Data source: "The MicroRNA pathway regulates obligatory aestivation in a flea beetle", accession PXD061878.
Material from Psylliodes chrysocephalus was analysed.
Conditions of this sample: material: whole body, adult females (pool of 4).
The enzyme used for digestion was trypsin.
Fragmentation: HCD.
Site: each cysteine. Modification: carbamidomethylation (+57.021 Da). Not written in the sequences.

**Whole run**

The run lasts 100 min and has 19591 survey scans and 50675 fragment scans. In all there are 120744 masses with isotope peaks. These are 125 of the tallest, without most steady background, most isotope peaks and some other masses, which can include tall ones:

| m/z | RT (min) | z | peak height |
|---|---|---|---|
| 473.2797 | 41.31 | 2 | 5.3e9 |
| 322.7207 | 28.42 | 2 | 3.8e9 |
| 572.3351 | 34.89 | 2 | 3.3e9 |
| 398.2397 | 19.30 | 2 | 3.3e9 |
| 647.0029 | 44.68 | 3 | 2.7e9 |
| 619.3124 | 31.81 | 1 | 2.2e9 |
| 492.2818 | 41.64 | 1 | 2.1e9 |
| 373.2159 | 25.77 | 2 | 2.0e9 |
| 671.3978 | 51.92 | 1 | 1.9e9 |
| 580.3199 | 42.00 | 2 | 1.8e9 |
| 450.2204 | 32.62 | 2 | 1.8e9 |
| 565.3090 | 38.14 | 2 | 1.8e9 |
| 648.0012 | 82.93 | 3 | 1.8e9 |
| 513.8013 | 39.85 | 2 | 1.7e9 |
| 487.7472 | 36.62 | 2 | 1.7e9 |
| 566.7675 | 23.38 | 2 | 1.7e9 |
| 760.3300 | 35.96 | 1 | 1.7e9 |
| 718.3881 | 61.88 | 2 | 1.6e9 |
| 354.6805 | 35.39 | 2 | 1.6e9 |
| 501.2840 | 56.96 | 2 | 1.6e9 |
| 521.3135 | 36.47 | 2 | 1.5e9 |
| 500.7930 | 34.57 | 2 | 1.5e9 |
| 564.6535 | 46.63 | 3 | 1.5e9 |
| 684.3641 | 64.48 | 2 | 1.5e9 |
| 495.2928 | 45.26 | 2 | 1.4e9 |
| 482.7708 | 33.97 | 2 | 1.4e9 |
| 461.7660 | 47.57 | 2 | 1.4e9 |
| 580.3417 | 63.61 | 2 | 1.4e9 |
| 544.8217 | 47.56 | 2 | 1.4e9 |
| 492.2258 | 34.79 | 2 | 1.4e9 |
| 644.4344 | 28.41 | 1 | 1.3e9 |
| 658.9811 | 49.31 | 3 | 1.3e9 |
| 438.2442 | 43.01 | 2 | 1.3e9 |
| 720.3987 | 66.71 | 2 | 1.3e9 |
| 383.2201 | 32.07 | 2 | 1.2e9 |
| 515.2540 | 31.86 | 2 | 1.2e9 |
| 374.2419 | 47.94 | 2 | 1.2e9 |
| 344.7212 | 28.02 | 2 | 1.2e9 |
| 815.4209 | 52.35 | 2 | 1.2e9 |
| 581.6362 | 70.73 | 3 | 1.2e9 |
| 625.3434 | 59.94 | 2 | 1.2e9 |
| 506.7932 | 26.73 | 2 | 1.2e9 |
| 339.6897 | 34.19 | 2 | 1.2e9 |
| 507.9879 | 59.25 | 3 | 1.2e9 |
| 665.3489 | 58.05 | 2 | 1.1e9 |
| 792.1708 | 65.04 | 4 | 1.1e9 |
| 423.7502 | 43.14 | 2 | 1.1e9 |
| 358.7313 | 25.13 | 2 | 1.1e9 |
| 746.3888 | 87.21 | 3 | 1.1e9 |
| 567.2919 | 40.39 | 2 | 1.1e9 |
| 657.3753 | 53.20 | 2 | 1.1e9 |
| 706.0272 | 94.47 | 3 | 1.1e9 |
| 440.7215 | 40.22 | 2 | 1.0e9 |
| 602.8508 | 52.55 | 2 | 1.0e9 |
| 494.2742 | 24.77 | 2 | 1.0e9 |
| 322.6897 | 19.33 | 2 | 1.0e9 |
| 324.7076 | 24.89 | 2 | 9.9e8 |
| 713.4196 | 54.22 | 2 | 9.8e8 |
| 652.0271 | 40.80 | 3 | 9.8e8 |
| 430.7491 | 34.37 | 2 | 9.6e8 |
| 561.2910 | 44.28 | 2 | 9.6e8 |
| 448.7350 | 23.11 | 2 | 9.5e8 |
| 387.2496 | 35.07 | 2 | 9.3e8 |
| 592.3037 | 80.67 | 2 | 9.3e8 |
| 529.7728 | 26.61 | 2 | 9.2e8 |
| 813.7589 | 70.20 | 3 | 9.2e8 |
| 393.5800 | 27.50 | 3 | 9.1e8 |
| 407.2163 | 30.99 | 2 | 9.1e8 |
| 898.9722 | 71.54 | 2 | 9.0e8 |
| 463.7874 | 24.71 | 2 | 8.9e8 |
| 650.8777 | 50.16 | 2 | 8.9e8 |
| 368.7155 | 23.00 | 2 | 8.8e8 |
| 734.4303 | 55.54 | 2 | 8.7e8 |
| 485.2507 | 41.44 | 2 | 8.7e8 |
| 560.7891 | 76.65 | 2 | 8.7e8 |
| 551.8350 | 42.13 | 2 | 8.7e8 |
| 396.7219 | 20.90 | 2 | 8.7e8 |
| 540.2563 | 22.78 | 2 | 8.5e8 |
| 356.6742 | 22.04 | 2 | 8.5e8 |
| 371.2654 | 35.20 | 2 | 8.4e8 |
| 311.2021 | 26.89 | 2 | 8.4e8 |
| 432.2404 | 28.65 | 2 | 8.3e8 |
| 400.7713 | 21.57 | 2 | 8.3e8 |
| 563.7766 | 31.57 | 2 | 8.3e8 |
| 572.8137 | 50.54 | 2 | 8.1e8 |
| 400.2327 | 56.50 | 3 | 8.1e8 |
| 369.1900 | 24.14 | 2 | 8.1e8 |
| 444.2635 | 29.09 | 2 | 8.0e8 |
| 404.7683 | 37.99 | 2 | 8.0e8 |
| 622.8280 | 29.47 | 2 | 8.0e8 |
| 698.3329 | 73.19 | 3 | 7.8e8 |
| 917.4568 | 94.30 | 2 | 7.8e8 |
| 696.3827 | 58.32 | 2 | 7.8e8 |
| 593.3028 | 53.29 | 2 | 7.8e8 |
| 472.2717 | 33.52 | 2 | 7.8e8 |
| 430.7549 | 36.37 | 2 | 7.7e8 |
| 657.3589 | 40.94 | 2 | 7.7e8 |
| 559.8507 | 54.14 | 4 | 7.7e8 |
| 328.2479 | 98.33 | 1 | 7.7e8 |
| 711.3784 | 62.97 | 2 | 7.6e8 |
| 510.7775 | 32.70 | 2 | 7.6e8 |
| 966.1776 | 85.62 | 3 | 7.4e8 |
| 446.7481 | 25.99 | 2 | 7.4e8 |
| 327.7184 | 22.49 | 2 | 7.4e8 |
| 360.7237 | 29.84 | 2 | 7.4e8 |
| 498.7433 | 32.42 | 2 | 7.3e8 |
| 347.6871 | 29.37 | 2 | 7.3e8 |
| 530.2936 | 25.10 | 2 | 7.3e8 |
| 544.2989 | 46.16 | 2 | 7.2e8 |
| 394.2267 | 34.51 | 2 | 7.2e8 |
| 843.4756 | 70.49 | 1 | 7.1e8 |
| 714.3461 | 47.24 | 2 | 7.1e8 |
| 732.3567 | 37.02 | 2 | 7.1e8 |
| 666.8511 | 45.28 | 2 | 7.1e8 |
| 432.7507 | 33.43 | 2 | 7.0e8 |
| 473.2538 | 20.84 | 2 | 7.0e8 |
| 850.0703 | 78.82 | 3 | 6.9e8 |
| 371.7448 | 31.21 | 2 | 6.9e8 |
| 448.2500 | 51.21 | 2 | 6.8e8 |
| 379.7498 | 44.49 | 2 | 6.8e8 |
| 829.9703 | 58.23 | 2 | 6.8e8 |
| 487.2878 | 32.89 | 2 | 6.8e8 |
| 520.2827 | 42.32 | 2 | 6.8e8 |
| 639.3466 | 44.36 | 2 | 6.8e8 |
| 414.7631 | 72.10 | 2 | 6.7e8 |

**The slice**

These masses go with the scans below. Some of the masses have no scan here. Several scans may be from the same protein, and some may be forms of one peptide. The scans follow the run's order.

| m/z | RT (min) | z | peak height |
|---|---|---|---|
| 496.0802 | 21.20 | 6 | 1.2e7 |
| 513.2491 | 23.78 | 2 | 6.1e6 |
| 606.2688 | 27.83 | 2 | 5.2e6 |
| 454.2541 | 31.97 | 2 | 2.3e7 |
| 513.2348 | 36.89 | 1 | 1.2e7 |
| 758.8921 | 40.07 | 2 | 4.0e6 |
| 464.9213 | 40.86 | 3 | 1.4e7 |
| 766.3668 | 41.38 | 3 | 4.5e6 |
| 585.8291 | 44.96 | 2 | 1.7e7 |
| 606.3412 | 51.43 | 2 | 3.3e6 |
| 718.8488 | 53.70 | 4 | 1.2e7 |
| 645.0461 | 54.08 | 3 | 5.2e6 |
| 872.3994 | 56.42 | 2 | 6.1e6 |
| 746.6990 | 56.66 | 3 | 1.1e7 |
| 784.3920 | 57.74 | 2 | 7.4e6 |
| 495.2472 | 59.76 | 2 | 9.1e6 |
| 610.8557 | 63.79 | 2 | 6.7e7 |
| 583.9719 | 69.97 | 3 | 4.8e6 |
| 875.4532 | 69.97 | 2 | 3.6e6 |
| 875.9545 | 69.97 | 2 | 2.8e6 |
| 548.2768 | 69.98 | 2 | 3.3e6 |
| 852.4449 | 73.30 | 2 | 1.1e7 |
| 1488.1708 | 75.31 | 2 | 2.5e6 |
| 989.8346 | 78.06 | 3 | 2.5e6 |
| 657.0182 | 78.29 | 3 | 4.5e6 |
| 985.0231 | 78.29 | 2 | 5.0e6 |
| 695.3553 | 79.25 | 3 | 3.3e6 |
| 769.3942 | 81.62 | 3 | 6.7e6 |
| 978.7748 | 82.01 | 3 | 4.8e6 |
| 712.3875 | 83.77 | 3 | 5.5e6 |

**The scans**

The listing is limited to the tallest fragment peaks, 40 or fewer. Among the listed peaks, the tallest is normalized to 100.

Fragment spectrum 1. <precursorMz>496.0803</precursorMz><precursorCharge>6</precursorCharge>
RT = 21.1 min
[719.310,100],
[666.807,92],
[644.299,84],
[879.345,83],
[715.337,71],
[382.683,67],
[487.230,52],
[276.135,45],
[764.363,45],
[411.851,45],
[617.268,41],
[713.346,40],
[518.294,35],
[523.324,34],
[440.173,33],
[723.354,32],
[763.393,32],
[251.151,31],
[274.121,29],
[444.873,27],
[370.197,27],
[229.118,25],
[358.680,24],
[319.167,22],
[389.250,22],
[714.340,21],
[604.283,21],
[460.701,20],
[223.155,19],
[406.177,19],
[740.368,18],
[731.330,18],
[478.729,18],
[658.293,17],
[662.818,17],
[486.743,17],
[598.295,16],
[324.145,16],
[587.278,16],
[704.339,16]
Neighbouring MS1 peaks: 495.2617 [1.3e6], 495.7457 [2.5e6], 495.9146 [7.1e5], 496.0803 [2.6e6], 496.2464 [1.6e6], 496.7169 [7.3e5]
Fragment assignments: nothing assigned
Top candidate: unidentified

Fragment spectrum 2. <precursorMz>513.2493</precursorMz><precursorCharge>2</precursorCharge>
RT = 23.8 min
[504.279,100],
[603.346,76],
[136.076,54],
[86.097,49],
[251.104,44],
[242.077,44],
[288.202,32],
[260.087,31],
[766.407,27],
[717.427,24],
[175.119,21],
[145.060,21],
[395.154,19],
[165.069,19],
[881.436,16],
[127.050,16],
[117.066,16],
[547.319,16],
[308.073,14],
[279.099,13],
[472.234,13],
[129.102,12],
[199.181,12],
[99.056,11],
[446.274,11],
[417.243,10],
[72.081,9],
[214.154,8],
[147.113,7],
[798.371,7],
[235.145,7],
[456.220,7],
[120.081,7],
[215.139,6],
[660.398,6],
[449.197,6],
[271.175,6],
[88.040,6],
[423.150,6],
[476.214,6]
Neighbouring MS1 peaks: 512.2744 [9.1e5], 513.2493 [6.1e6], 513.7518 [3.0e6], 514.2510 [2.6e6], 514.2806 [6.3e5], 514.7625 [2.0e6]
Fragment assignments: 504.279 = y4, 603.346 = y5, 136.076 = imm(Y), 86.097 = imm(L/I), 251.104 = int DY-28, 242.077 = b3-18, 288.202 = y2, 260.087 = b3, 766.407 = y6, 175.119 = y1, 145.060 = b2, 395.154 = a4, 881.436 = y7, 127.050 = b2-18, 117.066 = a2, 279.099 = int DY, 417.243 = y3, 72.081 = imm(V), 271.175 = y2-17, 88.040 = imm(D), 423.150 = b4
Top candidate: GSDYVSEIR
ID confidence: 99%
Also possible: nothing close
Protein: Enoyl reductase (ER) domain-containing protein (PSYICH_LOCUS2328, A0A9P0CLS0)

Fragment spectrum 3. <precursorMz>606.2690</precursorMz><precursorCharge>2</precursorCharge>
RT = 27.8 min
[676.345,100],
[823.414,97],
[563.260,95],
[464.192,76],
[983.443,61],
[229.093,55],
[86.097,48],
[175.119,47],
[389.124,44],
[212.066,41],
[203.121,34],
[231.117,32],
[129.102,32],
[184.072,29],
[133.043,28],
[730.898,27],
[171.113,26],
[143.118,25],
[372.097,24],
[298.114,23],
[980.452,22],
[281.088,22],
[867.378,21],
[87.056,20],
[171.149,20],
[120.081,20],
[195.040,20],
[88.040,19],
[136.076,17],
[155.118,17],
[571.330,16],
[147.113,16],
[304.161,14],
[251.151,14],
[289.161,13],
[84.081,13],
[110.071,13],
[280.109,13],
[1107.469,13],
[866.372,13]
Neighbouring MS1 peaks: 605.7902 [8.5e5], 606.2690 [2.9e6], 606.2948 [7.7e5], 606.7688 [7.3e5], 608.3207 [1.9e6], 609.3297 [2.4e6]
Fragment assignments: 676.345 = y5, 823.414 = y6, 563.260 = y4, 464.192 = y3, 983.443 = y7, 229.093 = b2, 86.097 = imm(L/I), 175.119 = y1, 389.124 = b3, 212.066 = b2-17, 133.043 = imm(C(cam)), 372.097 = b3-17, 87.056 = a1, 120.081 = imm(F), 304.161 = y2
Top candidate: NNCFLVCER
ID confidence: 99%
Also possible: nothing close
Protein: Kazal-like domain-containing protein (PSYICH_LOCUS14936, A0A9P0D6X0)

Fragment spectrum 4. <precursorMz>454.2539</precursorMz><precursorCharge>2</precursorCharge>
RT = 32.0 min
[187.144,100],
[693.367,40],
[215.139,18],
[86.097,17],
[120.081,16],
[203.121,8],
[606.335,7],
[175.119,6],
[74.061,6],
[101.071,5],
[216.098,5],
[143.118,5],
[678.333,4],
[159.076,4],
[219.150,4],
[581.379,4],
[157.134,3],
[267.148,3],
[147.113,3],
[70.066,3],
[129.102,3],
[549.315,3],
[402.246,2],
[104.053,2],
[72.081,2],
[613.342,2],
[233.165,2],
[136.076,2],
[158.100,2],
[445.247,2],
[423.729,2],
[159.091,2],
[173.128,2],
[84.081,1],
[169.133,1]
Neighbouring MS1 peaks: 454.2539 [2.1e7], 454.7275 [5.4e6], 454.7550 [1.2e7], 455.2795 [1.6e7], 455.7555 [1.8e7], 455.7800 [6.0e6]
Fragment assignments: 187.144 = a2, 693.367 = y6, 215.139 = b2, 86.097 = imm(L/I), 120.081 = imm(F), 606.335 = y5, 175.119 = y1, 74.061 = a1, 549.315 = y4, 402.246 = y3, 445.247 = p-18^2
Top candidate: TLSGFNLR
ID confidence: 99%
Also possible: nothing close
Protein: Enoyl reductase (ER) domain-containing protein (PSYICH_LOCUS2328, A0A9P0CLS0)

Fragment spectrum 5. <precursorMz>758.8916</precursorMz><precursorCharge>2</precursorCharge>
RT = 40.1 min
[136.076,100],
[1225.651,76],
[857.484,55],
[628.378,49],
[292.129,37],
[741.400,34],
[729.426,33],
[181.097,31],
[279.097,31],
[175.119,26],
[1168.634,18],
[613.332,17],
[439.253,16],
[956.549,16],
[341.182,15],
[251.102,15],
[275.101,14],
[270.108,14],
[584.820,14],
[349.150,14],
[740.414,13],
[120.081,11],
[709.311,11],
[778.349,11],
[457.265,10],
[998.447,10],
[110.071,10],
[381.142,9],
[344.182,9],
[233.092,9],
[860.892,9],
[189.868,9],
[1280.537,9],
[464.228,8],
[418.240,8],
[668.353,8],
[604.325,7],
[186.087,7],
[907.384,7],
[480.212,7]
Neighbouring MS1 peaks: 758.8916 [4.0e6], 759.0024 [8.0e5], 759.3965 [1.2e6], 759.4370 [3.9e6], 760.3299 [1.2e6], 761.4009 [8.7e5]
Fragment assignments: 136.076 = imm(Y), 1225.651 = y12, 857.484 = y8, 628.378 = y6, 292.129 = b2, 729.426 = y7, 175.119 = y1, 1168.634 = y11, 613.332 = y12^2, 956.549 = y9, 275.101 = b2-17, 270.108 = int GPD, 584.820 = y11^2, 349.150 = b3, 418.240 = y4, 668.353 = y13-18^2, 604.325 = y12-18^2, 186.087 = int QG
Top candidate: YQGPDVQTPLGSVR
ID confidence: 99%
Also possible: nothing close
Protein: Carboxylic ester hydrolase (PSYICH_LOCUS1769, A0A9P0CE28)

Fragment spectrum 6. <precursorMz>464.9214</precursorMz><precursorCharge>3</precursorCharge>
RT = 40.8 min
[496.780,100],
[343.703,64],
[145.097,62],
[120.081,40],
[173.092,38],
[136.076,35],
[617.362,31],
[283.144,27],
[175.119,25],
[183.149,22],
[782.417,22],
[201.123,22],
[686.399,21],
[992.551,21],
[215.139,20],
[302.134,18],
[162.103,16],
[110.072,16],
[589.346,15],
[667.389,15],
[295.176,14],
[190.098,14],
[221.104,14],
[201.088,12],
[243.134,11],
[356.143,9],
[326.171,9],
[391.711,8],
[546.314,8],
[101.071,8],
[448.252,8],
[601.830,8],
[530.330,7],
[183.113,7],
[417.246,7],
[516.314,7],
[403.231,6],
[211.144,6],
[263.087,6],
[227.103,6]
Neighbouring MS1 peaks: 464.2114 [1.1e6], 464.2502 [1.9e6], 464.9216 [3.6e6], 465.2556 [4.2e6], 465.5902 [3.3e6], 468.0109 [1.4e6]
Fragment assignments: 496.780 = y8^2, 145.097 = a2, 173.092 = b2, 175.119 = y1, 183.149 = int PI-28, 782.417 = y6, 992.551 = y8, 215.139 = int LE-28, 302.134 = b3, 110.072 = imm(H), 667.389 = y5, 201.088 = int AE, 243.134 = int LE, 326.171 = int EVP, 391.711 = y6^2, 546.314 = y9^2, 448.252 = y7^2, 601.830 = y10-18^2, 530.330 = y4, 417.246 = y3, 211.144 = int PI
Top candidate: TAEVPIDHLLER
ID confidence: 99%
Also possible: nothing close
Protein: Enoyl reductase (ER) domain-containing protein (PSYICH_LOCUS2328, A0A9P0CLS0)

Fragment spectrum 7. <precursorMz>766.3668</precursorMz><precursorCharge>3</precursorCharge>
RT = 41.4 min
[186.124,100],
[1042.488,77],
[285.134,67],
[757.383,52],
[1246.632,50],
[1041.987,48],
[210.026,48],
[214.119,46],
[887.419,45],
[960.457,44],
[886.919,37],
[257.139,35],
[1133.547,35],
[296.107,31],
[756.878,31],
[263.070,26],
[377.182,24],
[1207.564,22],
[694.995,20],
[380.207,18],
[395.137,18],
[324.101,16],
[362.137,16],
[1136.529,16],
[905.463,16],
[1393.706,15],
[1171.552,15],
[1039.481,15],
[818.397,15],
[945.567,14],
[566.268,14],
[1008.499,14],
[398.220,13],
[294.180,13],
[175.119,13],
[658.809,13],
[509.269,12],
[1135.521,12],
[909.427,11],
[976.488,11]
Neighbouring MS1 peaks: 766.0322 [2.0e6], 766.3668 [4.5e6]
Fragment assignments: 186.124 = a2, 1042.488 = y16^2+i, 1041.987 = y16^2, 214.119 = b2, 887.419 = y14^2+i, 960.457 = y15^2, 886.919 = y14^2, 377.182 = b3, 694.995 = y16^3, 1039.481 = y8, 818.397 = y13^2, 294.180 = y2, 509.269 = y4
Top candidate: NVYFHDRPIDWSQETNFK selected as M+1
ID confidence: 90%
Also possible: nothing close
Protein: Carboxylic ester hydrolase (PSYICH_LOCUS8688, A0A9P0CQY3)

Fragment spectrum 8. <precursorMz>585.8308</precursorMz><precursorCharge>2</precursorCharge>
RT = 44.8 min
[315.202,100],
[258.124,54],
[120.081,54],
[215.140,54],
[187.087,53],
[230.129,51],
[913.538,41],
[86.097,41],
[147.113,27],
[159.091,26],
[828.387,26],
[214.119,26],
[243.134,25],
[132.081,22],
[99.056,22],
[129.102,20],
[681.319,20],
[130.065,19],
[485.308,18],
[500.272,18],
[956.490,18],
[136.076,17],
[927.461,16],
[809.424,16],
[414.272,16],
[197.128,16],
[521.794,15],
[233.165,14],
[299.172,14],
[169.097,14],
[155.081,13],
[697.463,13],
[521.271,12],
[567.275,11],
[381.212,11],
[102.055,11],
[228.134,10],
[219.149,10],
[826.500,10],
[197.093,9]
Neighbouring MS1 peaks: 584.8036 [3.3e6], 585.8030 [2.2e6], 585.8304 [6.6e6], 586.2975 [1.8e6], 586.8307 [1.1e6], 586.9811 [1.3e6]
Fragment assignments: 315.202 = y3, 258.124 = b2, 215.140 = int EL-28, 230.129 = a2, 913.538 = y9, 86.097 = imm(L/I), 147.113 = y1, 159.091 = imm(W), 243.134 = int EL, 129.102 = y1-18, 485.308 = y5, 414.272 = y4, 197.128 = int VP, 169.097 = int PA, 697.463 = y7, 102.055 = imm(E), 826.500 = y8
Top candidate: AWSELVAVPAK
ID confidence: 99%
Also possible: nothing close
Protein: Enoyl reductase (ER) domain-containing protein (PSYICH_LOCUS2328, A0A9P0CLS0)

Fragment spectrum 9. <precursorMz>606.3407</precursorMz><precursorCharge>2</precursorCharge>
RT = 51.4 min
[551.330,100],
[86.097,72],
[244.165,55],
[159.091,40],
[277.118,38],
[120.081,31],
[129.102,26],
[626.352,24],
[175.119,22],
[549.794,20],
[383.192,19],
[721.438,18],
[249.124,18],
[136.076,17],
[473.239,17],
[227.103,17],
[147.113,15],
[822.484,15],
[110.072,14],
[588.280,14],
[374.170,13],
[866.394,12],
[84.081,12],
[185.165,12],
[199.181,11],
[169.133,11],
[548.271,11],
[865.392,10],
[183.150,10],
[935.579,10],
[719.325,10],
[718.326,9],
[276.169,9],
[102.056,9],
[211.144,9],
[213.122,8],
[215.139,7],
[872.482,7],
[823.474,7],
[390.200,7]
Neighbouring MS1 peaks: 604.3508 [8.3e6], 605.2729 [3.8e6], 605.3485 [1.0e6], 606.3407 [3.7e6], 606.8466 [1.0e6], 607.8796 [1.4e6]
Fragment assignments: 86.097 = imm(L/I), 244.165 = y2, 120.081 = imm(F), 129.102 = y1-18, 626.352 = y6, 549.794 = y10^2, 383.192 = int PIGD, 473.239 = int PEFV, 147.113 = y1, 374.170 = int PEF, 84.081 = imm(K-17), 183.150 = a2, 102.056 = imm(E), 211.144 = b2, 872.482 = y8
Top candidate: IPEFVPIGDPK
ID confidence: 90%
Also possible: nothing close
Protein: Tudor domain-containing protein 7 (PSYICH_LOCUS548, A0A9P0CGF7)

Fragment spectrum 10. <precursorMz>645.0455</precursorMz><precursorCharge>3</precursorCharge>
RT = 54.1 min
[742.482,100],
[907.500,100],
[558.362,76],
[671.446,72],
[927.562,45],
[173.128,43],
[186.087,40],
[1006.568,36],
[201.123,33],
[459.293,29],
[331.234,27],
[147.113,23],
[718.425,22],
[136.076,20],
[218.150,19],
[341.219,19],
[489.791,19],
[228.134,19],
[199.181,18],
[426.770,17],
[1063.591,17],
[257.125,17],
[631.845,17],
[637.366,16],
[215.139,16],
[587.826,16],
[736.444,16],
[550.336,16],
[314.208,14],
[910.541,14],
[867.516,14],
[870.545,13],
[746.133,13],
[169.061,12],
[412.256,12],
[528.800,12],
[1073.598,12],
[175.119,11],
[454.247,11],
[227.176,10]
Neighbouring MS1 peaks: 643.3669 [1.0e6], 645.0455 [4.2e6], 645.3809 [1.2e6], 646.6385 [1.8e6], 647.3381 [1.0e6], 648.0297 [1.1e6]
Fragment assignments: 742.482 = y7, 907.500 = b10, 558.362 = y5, 671.446 = y6, 927.562 = y9, 173.128 = a2, 186.087 = int GQ, 1006.568 = b11, 201.123 = b2, 459.293 = y4, 331.234 = y3, 147.113 = y1, 718.425 = b7-18, 218.150 = y2, 341.219 = int IVQ, 228.134 = int VQ, 199.181 = int LL-28, 1063.591 = b12, 257.125 = int GQA, 631.845 = b14^2, 637.366 = b6, 550.336 = b5, 314.208 = b3, 910.541 = y9-17, 870.545 = y8, 412.256 = int QAIV, 227.176 = int LL
Top candidate: SLLVHSVGGGVGQAIVQLAK
ID confidence: 99%
Also possible: nothing close
Protein: Enoyl reductase (ER) domain-containing protein (PSYICH_LOCUS2328, A0A9P0CLS0)

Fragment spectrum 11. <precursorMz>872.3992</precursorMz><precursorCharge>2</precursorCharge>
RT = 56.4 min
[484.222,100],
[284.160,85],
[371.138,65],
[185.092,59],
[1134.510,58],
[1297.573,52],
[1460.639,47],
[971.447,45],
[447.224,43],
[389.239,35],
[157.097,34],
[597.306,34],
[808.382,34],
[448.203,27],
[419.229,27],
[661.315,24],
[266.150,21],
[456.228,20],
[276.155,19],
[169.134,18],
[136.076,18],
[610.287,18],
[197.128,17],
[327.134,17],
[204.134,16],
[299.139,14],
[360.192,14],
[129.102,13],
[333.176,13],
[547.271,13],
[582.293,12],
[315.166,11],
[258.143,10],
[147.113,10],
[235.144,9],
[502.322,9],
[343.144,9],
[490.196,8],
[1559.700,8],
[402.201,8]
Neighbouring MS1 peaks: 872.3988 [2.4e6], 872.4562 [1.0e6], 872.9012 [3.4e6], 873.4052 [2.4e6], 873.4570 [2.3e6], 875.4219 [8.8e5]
Fragment assignments: 284.160 = b3, 185.092 = b2, 1134.510 = y9, 1297.573 = y10, 1460.639 = y11, 971.447 = y8, 447.224 = b4, 157.097 = a2, 808.382 = y7, 448.203 = y4, 419.229 = a4, 661.315 = y6, 266.150 = b3-18, 169.134 = int PV-28, 136.076 = imm(Y), 610.287 = b5, 197.128 = int PV, 327.134 = int YY, 204.134 = y2, 299.139 = int YY-28, 360.192 = int PVY, 129.102 = y1-18, 333.176 = y3, 547.271 = y5, 582.293 = a5, 315.166 = y3-18, 147.113 = y1, 490.196 = int YYY, 1559.700 = y12
Top candidate: SPVYYYYFNVDEGK
ID confidence: 99%
Also possible: nothing close
Protein: Carboxylic ester hydrolase (PSYICH_LOCUS1769, A0A9P0CE28)

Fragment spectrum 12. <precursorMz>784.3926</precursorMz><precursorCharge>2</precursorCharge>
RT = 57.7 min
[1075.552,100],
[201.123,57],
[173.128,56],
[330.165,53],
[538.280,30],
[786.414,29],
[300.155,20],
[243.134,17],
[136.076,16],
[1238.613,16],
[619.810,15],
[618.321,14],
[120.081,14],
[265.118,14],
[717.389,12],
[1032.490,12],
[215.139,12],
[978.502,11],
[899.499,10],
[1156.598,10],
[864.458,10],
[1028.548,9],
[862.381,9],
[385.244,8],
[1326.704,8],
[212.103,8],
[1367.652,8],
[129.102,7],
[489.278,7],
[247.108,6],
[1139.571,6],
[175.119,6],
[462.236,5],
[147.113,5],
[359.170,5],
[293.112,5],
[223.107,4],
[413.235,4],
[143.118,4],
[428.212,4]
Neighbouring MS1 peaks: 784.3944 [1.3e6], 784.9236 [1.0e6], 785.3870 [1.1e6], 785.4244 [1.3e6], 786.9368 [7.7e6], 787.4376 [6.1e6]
Fragment assignments: 1075.552 = y9, 201.123 = b2, 173.128 = a2, 330.165 = b3, 538.280 = y9^2, 136.076 = imm(Y), 1238.613 = y10, 619.810 = y10^2, 618.321 = y5, 120.081 = imm(F), 265.118 = int EY-28, 717.389 = y6, 978.502 = y8, 864.458 = y7, 212.103 = int PN, 1367.652 = y11, 489.278 = y4, 175.119 = y1, 359.170 = int PNF, 293.112 = int EY
Top candidate: SLEYPNFVENLSR
ID confidence: 99%
Also possible: nothing close
Protein: Eukaryotic translation initiation factor 3 subunit J (PSYICH_LOCUS13464, A0A9P0D799)
Likely also present: IEGIQELPVQWEK [z=2] - 147.113 = y1, 243.134 = b2, 300.155 = b3, 462.236 = y3, 786.414 = y6, 899.499 = y7, 1156.598 = y9, 1326.704 = y11

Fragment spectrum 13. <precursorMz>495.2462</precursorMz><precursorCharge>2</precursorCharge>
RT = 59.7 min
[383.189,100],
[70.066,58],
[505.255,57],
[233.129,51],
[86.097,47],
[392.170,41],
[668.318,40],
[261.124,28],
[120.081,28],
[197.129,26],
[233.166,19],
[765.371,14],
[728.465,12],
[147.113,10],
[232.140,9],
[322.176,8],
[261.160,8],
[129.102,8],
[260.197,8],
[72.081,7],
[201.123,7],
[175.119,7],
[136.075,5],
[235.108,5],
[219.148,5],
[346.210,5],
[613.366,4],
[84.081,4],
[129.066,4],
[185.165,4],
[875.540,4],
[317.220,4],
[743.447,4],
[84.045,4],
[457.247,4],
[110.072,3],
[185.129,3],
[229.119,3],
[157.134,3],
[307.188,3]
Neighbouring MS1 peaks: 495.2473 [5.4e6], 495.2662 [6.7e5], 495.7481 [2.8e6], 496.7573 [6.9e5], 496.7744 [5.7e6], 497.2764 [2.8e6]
Fragment assignments: 383.189 = y6^2, 70.066 = imm(P), 505.255 = y4, 233.129 = int PY-28, 86.097 = imm(L/I), 392.170 = y3, 668.318 = y5, 261.124 = int PY, 197.129 = a2, 765.371 = y6, 232.140 = y2, 322.176 = b3, 175.119 = y1, 136.075 = imm(Y), 84.045 = a1
Top candidate: [Gln->pyro-Glu]-QIPYICGR
ID confidence: 99%
Also possible: nothing close
Protein: Carboxylic ester hydrolase (PSYICH_LOCUS8688, A0A9P0CQY3)

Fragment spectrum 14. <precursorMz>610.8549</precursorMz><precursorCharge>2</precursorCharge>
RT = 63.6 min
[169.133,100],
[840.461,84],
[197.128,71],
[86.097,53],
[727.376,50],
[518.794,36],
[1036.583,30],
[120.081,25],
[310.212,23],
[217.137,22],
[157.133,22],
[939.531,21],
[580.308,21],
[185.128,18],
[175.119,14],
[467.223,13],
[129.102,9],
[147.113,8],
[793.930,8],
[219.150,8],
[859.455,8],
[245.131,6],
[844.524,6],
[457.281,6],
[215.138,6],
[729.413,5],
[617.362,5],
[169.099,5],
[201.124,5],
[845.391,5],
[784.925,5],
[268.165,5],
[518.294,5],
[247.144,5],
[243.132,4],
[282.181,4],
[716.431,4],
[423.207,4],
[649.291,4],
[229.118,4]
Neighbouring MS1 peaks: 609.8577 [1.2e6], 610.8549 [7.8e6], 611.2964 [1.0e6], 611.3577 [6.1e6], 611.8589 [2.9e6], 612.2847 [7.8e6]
Fragment assignments: 169.133 = int PV-28, 840.461 = y6, 197.128 = int PV, 86.097 = imm(L/I), 727.376 = y5, 518.794 = y8^2, 1036.583 = y8, 120.081 = imm(F), 310.212 = int PVL, 157.133 = a2, 939.531 = y7, 580.308 = y4, 185.128 = b2, 175.119 = y1, 467.223 = y3, 457.281 = int PVLF, 169.099 = int AP, 268.165 = int APV, 282.181 = b3
Top candidate: IAPVLFLYER
ID confidence: 99%
Also possible: nothing close
Protein: Carboxylic ester hydrolase (PSYICH_LOCUS8688, A0A9P0CQY3)

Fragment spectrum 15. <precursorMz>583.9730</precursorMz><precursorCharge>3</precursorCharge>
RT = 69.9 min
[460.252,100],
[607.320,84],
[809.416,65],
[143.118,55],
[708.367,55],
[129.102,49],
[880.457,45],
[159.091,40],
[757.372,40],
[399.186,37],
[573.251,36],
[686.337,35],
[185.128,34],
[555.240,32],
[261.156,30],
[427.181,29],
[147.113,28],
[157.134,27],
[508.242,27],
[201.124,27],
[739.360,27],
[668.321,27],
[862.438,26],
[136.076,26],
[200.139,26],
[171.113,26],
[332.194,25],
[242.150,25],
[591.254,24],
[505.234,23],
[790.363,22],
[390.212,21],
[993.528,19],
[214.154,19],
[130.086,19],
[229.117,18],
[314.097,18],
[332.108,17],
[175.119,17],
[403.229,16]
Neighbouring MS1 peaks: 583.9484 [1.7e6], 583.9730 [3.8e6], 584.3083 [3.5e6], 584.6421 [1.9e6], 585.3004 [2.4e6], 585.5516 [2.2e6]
Fragment assignments: 460.252 = y5, 607.320 = y6, 809.416 = y8, 708.367 = y7, 129.102 = y1-18, 880.457 = y9, 757.372 = b7, 573.251 = b5, 686.337 = b6, 185.128 = int IA, 555.240 = b5-18, 261.156 = y2, 427.181 = b4-18, 147.113 = y1, 157.134 = int IA-28, 201.124 = int DL-28, 739.360 = b7-18, 668.321 = b6-18, 862.438 = y9-18, 332.194 = y3, 242.150 = int LQ, 993.528 = y10, 214.154 = int LQ-28, 130.086 = y1-17, 229.117 = int DL, 314.097 = b3-18, 332.108 = b3, 403.229 = y4
Top candidate: ESDLQIALATTFGAANK
ID confidence: 99%
Also possible: nothing close
Protein: Eukaryotic translation initiation factor 3 subunit J (PSYICH_LOCUS13464, A0A9P0D799)

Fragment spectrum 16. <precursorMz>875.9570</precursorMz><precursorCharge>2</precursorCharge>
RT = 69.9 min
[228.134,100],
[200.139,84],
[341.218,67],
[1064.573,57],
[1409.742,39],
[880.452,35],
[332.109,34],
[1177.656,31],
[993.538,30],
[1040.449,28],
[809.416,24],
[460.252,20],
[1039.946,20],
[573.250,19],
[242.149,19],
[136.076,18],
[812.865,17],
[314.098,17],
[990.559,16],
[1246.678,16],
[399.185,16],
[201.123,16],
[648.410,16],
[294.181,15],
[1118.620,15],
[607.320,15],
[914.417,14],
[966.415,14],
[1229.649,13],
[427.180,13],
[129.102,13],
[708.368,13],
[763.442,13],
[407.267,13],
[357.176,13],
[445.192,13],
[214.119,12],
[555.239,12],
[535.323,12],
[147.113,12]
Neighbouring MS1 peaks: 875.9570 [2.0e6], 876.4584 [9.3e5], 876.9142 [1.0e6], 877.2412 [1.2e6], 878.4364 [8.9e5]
Fragment assignments: 1064.573 = y11, 880.452 = y9, 332.109 = b3, 1177.656 = y12, 993.538 = y10, 809.416 = y8, 460.252 = y5, 573.250 = b5, 314.098 = b3-18, 607.320 = y6, 427.180 = b4-18, 129.102 = y1-18, 708.368 = y7, 357.176 = int DLQ, 445.192 = b4, 555.239 = b5-18, 147.113 = y1
Top candidate: ESDLQIALATTFGAANK selected as M+1
ID confidence: 99%
Also possible: nothing close
Protein: Eukaryotic translation initiation factor 3 subunit J (PSYICH_LOCUS13464, A0A9P0D799)

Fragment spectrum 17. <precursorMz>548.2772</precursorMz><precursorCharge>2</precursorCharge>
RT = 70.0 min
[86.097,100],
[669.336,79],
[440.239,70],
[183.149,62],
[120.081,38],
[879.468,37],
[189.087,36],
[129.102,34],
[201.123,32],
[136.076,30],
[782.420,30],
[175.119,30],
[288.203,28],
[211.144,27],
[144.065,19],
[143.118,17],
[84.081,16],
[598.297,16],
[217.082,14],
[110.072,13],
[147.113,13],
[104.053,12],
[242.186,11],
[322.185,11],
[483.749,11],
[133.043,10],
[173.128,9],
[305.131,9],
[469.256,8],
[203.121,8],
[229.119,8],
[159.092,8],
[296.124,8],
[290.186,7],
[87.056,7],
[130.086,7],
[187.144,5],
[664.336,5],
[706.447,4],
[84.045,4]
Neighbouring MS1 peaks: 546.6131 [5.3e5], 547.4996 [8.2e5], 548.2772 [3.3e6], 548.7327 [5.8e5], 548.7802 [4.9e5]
Fragment assignments: 86.097 = imm(L/I), 669.336 = y5, 440.239 = y7^2, 183.149 = int PL-28, 120.081 = imm(F), 879.468 = y7, 189.087 = a2, 782.420 = y6, 175.119 = y1, 211.144 = int PL, 598.297 = y4, 217.082 = b2, 322.185 = y2, 469.256 = y3, 296.124 = b3-18, 84.045 = imm(E-18)
Top candidate: DTPLAEFFR
ID confidence: 99%
Also possible: nothing close
Protein: Tudor domain-containing protein 7 (PSYICH_LOCUS548, A0A9P0CGF7)

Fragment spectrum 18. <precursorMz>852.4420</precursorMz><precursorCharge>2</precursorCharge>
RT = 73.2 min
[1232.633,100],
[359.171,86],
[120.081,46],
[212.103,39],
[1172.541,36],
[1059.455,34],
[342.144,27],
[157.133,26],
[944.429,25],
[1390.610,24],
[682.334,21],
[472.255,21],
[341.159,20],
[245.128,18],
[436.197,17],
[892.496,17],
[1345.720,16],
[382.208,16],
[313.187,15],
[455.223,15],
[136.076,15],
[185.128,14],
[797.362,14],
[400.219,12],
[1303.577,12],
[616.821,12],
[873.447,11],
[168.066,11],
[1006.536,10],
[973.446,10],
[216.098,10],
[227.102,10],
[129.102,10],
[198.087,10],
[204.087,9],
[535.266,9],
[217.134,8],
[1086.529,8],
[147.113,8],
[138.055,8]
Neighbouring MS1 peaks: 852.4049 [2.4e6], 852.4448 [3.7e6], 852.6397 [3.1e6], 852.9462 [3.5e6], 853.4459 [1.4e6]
Fragment assignments: 1232.633 = y10, 359.171 = b3, 120.081 = imm(F), 212.103 = b2, 342.144 = b3-17, 472.255 = b4, 341.159 = b3-18, 245.128 = int PF, 892.496 = y7, 1345.720 = y11, 136.076 = imm(Y), 616.821 = y10^2, 1006.536 = y8, 227.102 = int PE, 129.102 = y1-18, 217.134 = int PF-28, 147.113 = y1
Top candidate: NPFLPENPYQMLLK
ID confidence: 90%
Also possible: nothing close
Protein: Carboxylic ester hydrolase (PSYICH_LOCUS1769, A0A9P0CE28)
Likely also present: AIQSMLDFDFVCTR [z=2] - 185.128 = b2, 313.187 = b3, 400.219 = b4, 436.197 = y3, 535.266 = y4, 682.334 = y5, 797.362 = y6, 944.429 = y7, 1059.455 = y8, 1172.541 = y9, 1303.577 = y10, 1390.610 = y11

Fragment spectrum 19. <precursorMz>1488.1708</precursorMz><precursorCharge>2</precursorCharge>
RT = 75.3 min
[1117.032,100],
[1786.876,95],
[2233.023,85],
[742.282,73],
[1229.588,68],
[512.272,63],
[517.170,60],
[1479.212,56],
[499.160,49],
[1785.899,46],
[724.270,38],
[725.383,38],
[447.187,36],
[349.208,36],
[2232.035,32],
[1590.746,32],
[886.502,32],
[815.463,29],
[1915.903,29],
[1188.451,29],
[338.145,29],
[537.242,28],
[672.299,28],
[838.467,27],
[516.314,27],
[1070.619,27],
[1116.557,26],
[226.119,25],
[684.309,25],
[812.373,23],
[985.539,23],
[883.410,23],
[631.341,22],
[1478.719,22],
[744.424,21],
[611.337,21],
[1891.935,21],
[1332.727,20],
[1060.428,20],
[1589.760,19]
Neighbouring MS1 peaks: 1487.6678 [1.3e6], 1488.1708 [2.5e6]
Fragment assignments: 2233.023 = y19+i, 742.282 = b7, 512.272 = y4, 517.170 = b5, 499.160 = b5-18, 1785.899 = y15, 724.270 = b7-18, 725.383 = y6, 447.187 = int PGYE, 349.208 = y3, 2232.035 = y19, 1188.451 = b11, 672.299 = int PQPGYE, 838.467 = y7, 985.539 = y8, 611.337 = y5, 1589.760 = y13
Top candidate: DGPSCPQPGYEPVSEDCLFLNVYTTK selected as M+2
ID confidence: 90%
Also possible: nothing close
Protein: Carboxylic ester hydrolase (PSYICH_LOCUS8688, A0A9P0CQY3)

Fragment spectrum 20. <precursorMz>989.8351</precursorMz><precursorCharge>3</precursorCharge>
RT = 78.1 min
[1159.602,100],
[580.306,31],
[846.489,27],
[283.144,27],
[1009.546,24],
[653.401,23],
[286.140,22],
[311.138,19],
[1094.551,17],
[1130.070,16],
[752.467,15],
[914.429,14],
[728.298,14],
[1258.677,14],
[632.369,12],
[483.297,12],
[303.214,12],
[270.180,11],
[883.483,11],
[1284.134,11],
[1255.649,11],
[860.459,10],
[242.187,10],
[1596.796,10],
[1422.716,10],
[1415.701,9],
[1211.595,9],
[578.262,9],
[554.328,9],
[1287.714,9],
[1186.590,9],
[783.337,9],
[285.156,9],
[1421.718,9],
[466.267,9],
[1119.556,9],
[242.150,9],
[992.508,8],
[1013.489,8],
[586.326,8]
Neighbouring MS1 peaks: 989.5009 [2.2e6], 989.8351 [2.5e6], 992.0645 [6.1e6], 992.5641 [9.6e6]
Fragment assignments: 1159.602 = y11, 580.306 = y11^2, 1009.546 = b11-18, 653.401 = b7, 752.467 = b8, 1258.677 = y12, 483.297 = b5, 270.180 = int AVV, 860.459 = y8, 1422.716 = y13+i, 554.328 = b6, 1421.718 = y13, 466.267 = b5-17, 242.150 = b3, 1013.489 = y20^2
Top candidate: GIAQIAVVMGSCTAGGAYVPAMADESVIVK selected as M+2
ID confidence: 90%
Also possible: nothing close
Protein: Probable methylcrotonoyl-CoA carboxylase beta chain, mitochondrial (PSYICH_LOCUS5320, A0A9P0CQM9)

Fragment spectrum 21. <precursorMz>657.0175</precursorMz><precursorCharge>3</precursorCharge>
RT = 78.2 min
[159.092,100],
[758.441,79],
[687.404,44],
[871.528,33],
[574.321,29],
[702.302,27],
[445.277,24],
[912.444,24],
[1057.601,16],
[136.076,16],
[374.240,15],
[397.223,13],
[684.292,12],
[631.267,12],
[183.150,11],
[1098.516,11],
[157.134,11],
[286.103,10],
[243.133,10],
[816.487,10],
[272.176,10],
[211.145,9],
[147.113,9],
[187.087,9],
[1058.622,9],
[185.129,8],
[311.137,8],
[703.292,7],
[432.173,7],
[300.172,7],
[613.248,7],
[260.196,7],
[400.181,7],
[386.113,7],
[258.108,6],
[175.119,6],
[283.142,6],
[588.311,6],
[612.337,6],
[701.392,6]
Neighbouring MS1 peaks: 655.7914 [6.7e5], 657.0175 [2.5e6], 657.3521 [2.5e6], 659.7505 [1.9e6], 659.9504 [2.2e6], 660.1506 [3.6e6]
Fragment assignments: 159.092 = imm(W), 758.441 = y7, 687.404 = y6, 871.528 = y8, 574.321 = y5, 702.302 = b8, 445.277 = y4, 912.444 = b10, 1057.601 = y9, 374.240 = y3, 397.223 = int PLW, 684.292 = b8-18, 631.267 = b7, 183.150 = int PL-28, 1098.516 = b11, 157.134 = int LA-28, 286.103 = b3-18, 243.133 = int LE, 272.176 = int LW-28, 211.145 = int PL, 147.113 = y1, 185.129 = int LA, 432.173 = b4, 300.172 = int LW, 260.196 = y2, 258.108 = int EQ
Top candidate: SSEQGAAAPLWLALEANLK
ID confidence: 99%
Also possible: nothing close
Protein: carbonyl reductase (NADPH) (PSYICH_LOCUS2274, A0A9P0G7H6)

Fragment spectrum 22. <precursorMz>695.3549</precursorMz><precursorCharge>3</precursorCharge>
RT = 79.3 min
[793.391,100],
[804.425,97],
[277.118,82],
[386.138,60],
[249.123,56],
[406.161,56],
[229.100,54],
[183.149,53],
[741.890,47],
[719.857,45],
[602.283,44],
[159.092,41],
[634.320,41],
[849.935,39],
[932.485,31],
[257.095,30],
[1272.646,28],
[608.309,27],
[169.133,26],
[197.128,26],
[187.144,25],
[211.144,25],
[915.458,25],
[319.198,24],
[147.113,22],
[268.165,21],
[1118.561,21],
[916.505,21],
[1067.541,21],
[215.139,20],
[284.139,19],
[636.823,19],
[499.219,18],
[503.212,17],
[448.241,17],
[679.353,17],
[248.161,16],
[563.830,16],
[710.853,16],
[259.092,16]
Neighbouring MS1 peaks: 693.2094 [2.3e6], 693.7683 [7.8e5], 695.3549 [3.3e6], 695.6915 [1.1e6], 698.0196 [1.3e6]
Fragment assignments: 804.425 = y7, 277.118 = b2, 249.123 = a2, 406.161 = b3, 183.149 = int PI-28, 741.890 = y13^2, 602.283 = b5, 159.092 = imm(W), 634.320 = y5, 932.485 = y8, 1272.646 = y11, 608.309 = y10^2, 169.133 = int PV-28, 197.128 = int PV, 211.144 = int PI, 915.458 = y8-17, 319.198 = y3, 147.113 = y1, 268.165 = int PIG, 1118.561 = y9, 284.139 = int PW, 636.823 = y11^2, 503.212 = b4, 448.241 = y4, 679.353 = int PIGPWQ, 248.161 = y2, 259.092 = int EE
Top candidate: FEEPVPIGPWQGIWEATK
ID confidence: 99%
Also possible: nothing close
Protein: Carboxylic ester hydrolase (PSYICH_LOCUS1769, A0A9P0CE28)

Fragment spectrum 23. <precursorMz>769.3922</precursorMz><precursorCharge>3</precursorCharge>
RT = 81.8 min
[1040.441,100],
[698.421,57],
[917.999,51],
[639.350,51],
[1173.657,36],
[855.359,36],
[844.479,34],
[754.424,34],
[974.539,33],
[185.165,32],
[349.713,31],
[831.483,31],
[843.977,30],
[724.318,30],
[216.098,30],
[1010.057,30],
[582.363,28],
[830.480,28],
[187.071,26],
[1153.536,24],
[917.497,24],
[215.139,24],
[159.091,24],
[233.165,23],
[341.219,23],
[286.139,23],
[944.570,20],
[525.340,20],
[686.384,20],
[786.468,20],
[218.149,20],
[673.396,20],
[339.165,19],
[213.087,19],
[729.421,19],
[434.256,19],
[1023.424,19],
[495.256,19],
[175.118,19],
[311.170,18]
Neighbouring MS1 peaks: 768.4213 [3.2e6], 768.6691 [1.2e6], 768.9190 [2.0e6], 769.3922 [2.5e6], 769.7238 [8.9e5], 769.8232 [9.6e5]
Fragment assignments: 1040.441 = y9, 855.359 = y7, 754.424 = b6, 185.165 = a2, 724.318 = y6, 1153.536 = y10, 159.091 = imm(W), 341.219 = b3, 1023.424 = y9-17, 495.256 = y4
Top candidate: VLQWNILSQALGQMNDNFSK
ID confidence: 90%
Also possible: nothing close
Protein: Nocturnin (PSYICH_LOCUS2324, A0A9P0G8U5)

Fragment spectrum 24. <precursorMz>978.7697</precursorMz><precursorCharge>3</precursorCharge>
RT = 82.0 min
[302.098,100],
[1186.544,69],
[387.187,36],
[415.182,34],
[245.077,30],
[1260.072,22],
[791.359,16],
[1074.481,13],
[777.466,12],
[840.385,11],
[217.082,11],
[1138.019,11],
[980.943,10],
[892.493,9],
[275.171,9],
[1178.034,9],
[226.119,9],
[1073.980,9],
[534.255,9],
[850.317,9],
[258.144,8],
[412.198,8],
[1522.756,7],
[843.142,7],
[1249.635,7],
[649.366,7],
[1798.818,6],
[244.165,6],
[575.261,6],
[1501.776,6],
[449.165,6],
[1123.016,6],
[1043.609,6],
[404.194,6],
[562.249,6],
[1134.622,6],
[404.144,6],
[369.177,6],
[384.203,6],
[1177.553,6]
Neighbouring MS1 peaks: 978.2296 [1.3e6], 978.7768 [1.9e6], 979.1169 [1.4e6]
Fragment assignments: 302.098 = b3, 1186.544 = y19^2, 387.187 = a4, 415.182 = b4, 245.077 = b2, 1260.072 = y20^2, 1074.481 = y16^2+i, 777.466 = y6, 217.082 = a2, 1138.019 = y18^2, 980.943 = y15^2, 892.493 = y7, 275.171 = y2, 1178.034 = y19-17^2, 226.119 = int PGA, 1073.980 = y16^2, 534.255 = a5, 258.144 = y2-17, 412.198 = int PGAW, 1522.756 = y12, 1249.635 = y10, 649.366 = y5, 575.261 = int PGAWY, 562.249 = b5, 1134.622 = y9
Top candidate: DEGIFPGAWYCDSWDEIDKNFIQK selected as M+1
ID confidence: 90%
Also possible: nothing close
Protein: Carboxylic ester hydrolase (PSYICH_LOCUS1769, A0A9P0CE28)

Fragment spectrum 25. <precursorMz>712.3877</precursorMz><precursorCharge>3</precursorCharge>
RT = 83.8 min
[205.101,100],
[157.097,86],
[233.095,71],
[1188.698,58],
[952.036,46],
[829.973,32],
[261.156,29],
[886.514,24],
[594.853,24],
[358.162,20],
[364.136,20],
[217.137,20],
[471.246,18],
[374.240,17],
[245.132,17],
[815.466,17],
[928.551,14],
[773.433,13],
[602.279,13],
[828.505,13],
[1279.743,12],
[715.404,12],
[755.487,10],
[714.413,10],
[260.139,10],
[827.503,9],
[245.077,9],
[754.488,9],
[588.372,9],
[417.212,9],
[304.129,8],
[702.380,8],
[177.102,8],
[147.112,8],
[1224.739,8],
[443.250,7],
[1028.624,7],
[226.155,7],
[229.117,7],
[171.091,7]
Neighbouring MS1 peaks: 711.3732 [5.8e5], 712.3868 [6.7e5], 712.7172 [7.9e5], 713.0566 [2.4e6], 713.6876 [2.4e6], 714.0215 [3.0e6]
Fragment assignments: 205.101 = a2, 233.095 = b2, 1188.698 = y10, 952.036 = y16^2, 829.973 = y14^2, 261.156 = y2, 886.514 = y15^2, 594.853 = y10^2, 358.162 = int LDE, 364.136 = b3, 217.137 = int ML-28, 471.246 = int LLDE, 374.240 = y3, 245.132 = int ML, 773.433 = y13^2, 245.077 = int DE, 588.372 = y5, 702.380 = int PKDFLT, 147.112 = y1, 226.155 = int PK, 229.117 = int LD
Top candidate: TMMLLDEIPKDFLTIINK
ID confidence: 99%
Also possible: nothing close
Protein: Tudor domain-containing protein 7 (PSYICH_LOCUS548, A0A9P0CGF7)

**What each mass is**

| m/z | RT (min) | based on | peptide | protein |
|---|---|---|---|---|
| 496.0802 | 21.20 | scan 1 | no label | - |
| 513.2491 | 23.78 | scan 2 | GSDYVSEIR | Enoyl reductase (ER) domain-containing protein (A0A9P0CLS0) |
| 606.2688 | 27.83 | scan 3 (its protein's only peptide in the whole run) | NNCFLVCER | Kazal-like domain-containing protein (A0A9P0D6X0) (rests on one peptide) |
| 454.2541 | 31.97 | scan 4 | TLSGFNLR | Enoyl reductase (ER) domain-containing protein (A0A9P0CLS0) |
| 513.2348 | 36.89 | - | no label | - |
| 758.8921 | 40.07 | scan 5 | YQGPDVQTPLGSVR | Carboxylic ester hydrolase (A0A9P0CE28) |
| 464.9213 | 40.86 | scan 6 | TAEVPIDHLLER | Enoyl reductase (ER) domain-containing protein (A0A9P0CLS0) |
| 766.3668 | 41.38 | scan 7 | NVYFHDRPIDWSQETNFK selected as M+1 | Carboxylic ester hydrolase (A0A9P0CQY3) |
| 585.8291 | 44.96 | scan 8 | AWSELVAVPAK | Enoyl reductase (ER) domain-containing protein (A0A9P0CLS0) |
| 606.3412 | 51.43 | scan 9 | IPEFVPIGDPK | Tudor domain-containing protein 7 (A0A9P0CGF7) |
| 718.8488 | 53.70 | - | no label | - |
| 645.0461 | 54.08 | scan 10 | SLLVHSVGGGVGQAIVQLAK | Enoyl reductase (ER) domain-containing protein (A0A9P0CLS0) |
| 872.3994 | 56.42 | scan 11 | SPVYYYYFNVDEGK | Carboxylic ester hydrolase (A0A9P0CE28) |
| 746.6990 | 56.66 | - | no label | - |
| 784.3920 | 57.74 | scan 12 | SLEYPNFVENLSR | Eukaryotic translation initiation factor 3 subunit J (A0A9P0D799) |
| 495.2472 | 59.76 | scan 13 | [Gln->pyro-Glu]-QIPYICGR | Carboxylic ester hydrolase (A0A9P0CQY3) |
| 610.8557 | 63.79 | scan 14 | IAPVLFLYER | Carboxylic ester hydrolase (A0A9P0CQY3) |
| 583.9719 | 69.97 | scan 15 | ESDLQIALATTFGAANK | Eukaryotic translation initiation factor 3 subunit J (A0A9P0D799) |
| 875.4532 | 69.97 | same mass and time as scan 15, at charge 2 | ESDLQIALATTFGAANK | Eukaryotic translation initiation factor 3 subunit J (A0A9P0D799) |
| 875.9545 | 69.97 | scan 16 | ESDLQIALATTFGAANK selected as M+1 | Eukaryotic translation initiation factor 3 subunit J (A0A9P0D799) |
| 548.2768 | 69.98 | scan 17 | DTPLAEFFR | Tudor domain-containing protein 7 (A0A9P0CGF7) |
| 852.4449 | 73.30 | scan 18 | NPFLPENPYQMLLK | Carboxylic ester hydrolase (A0A9P0CE28) |
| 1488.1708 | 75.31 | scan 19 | DGPSCPQPGYEPVSEDCLFLNVYTTK selected as M+2 | Carboxylic ester hydrolase (A0A9P0CQY3) |
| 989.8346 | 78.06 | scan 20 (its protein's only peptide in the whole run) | GIAQIAVVMGSCTAGGAYVPAMADESVIVK selected as M+2 | Probable methylcrotonoyl-CoA carboxylase beta chain, mitochondrial (A0A9P0CQM9) (rests on one peptide) |
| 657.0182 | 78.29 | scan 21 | SSEQGAAAPLWLALEANLK | carbonyl reductase (NADPH) (A0A9P0G7H6) |
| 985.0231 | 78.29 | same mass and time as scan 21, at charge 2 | SSEQGAAAPLWLALEANLK | carbonyl reductase (NADPH) (A0A9P0G7H6) |
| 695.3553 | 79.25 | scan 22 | FEEPVPIGPWQGIWEATK | Carboxylic ester hydrolase (A0A9P0CE28) |
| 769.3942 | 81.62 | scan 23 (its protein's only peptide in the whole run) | VLQWNILSQALGQMNDNFSK | Nocturnin (A0A9P0G8U5) (rests on one peptide) |
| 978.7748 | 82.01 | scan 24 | DEGIFPGAWYCDSWDEIDKNFIQK selected as M+1 | Carboxylic ester hydrolase (A0A9P0CE28) |
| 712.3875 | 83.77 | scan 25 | TMMLLDEIPKDFLTIINK | Tudor domain-containing protein 7 (A0A9P0CGF7) |

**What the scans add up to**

- Scans 2, 4, 6, 8 and 10: 5 peptides of Enoyl reductase (ER) domain-containing protein (PSYICH_LOCUS2328, A0A9P0CLS0). These scans cover residues 142-152, 191-210, 231-251 and 323-330 of its 460 residues.
- Scans 5, 11, 18, 22 and 24: 5 peptides of Carboxylic ester hydrolase (PSYICH_LOCUS1769, A0A9P0CE28). These scans cover residues 17-30, 60-77, 302-315, 330-353 and 421-434 of its 548 residues.
- Scans 7, 13, 14 and 19: 4 peptides of Carboxylic ester hydrolase (PSYICH_LOCUS8688, A0A9P0CQY3). These scans cover residues 95-120, 338-345, 374-383 and 397-414 of its 575 residues.
- Scans 9, 17 and 25: 3 peptides of Tudor domain-containing protein 7 (PSYICH_LOCUS548, A0A9P0CGF7). These scans cover residues 251-261, 767-784 and 803-811 of its 1061 residues.
- Scans 12, 15 and 16: 2 peptides of Eukaryotic translation initiation factor 3 subunit J (PSYICH_LOCUS13464, A0A9P0D799). These scans cover residues 104-120 and 159-171 of its 240 residues.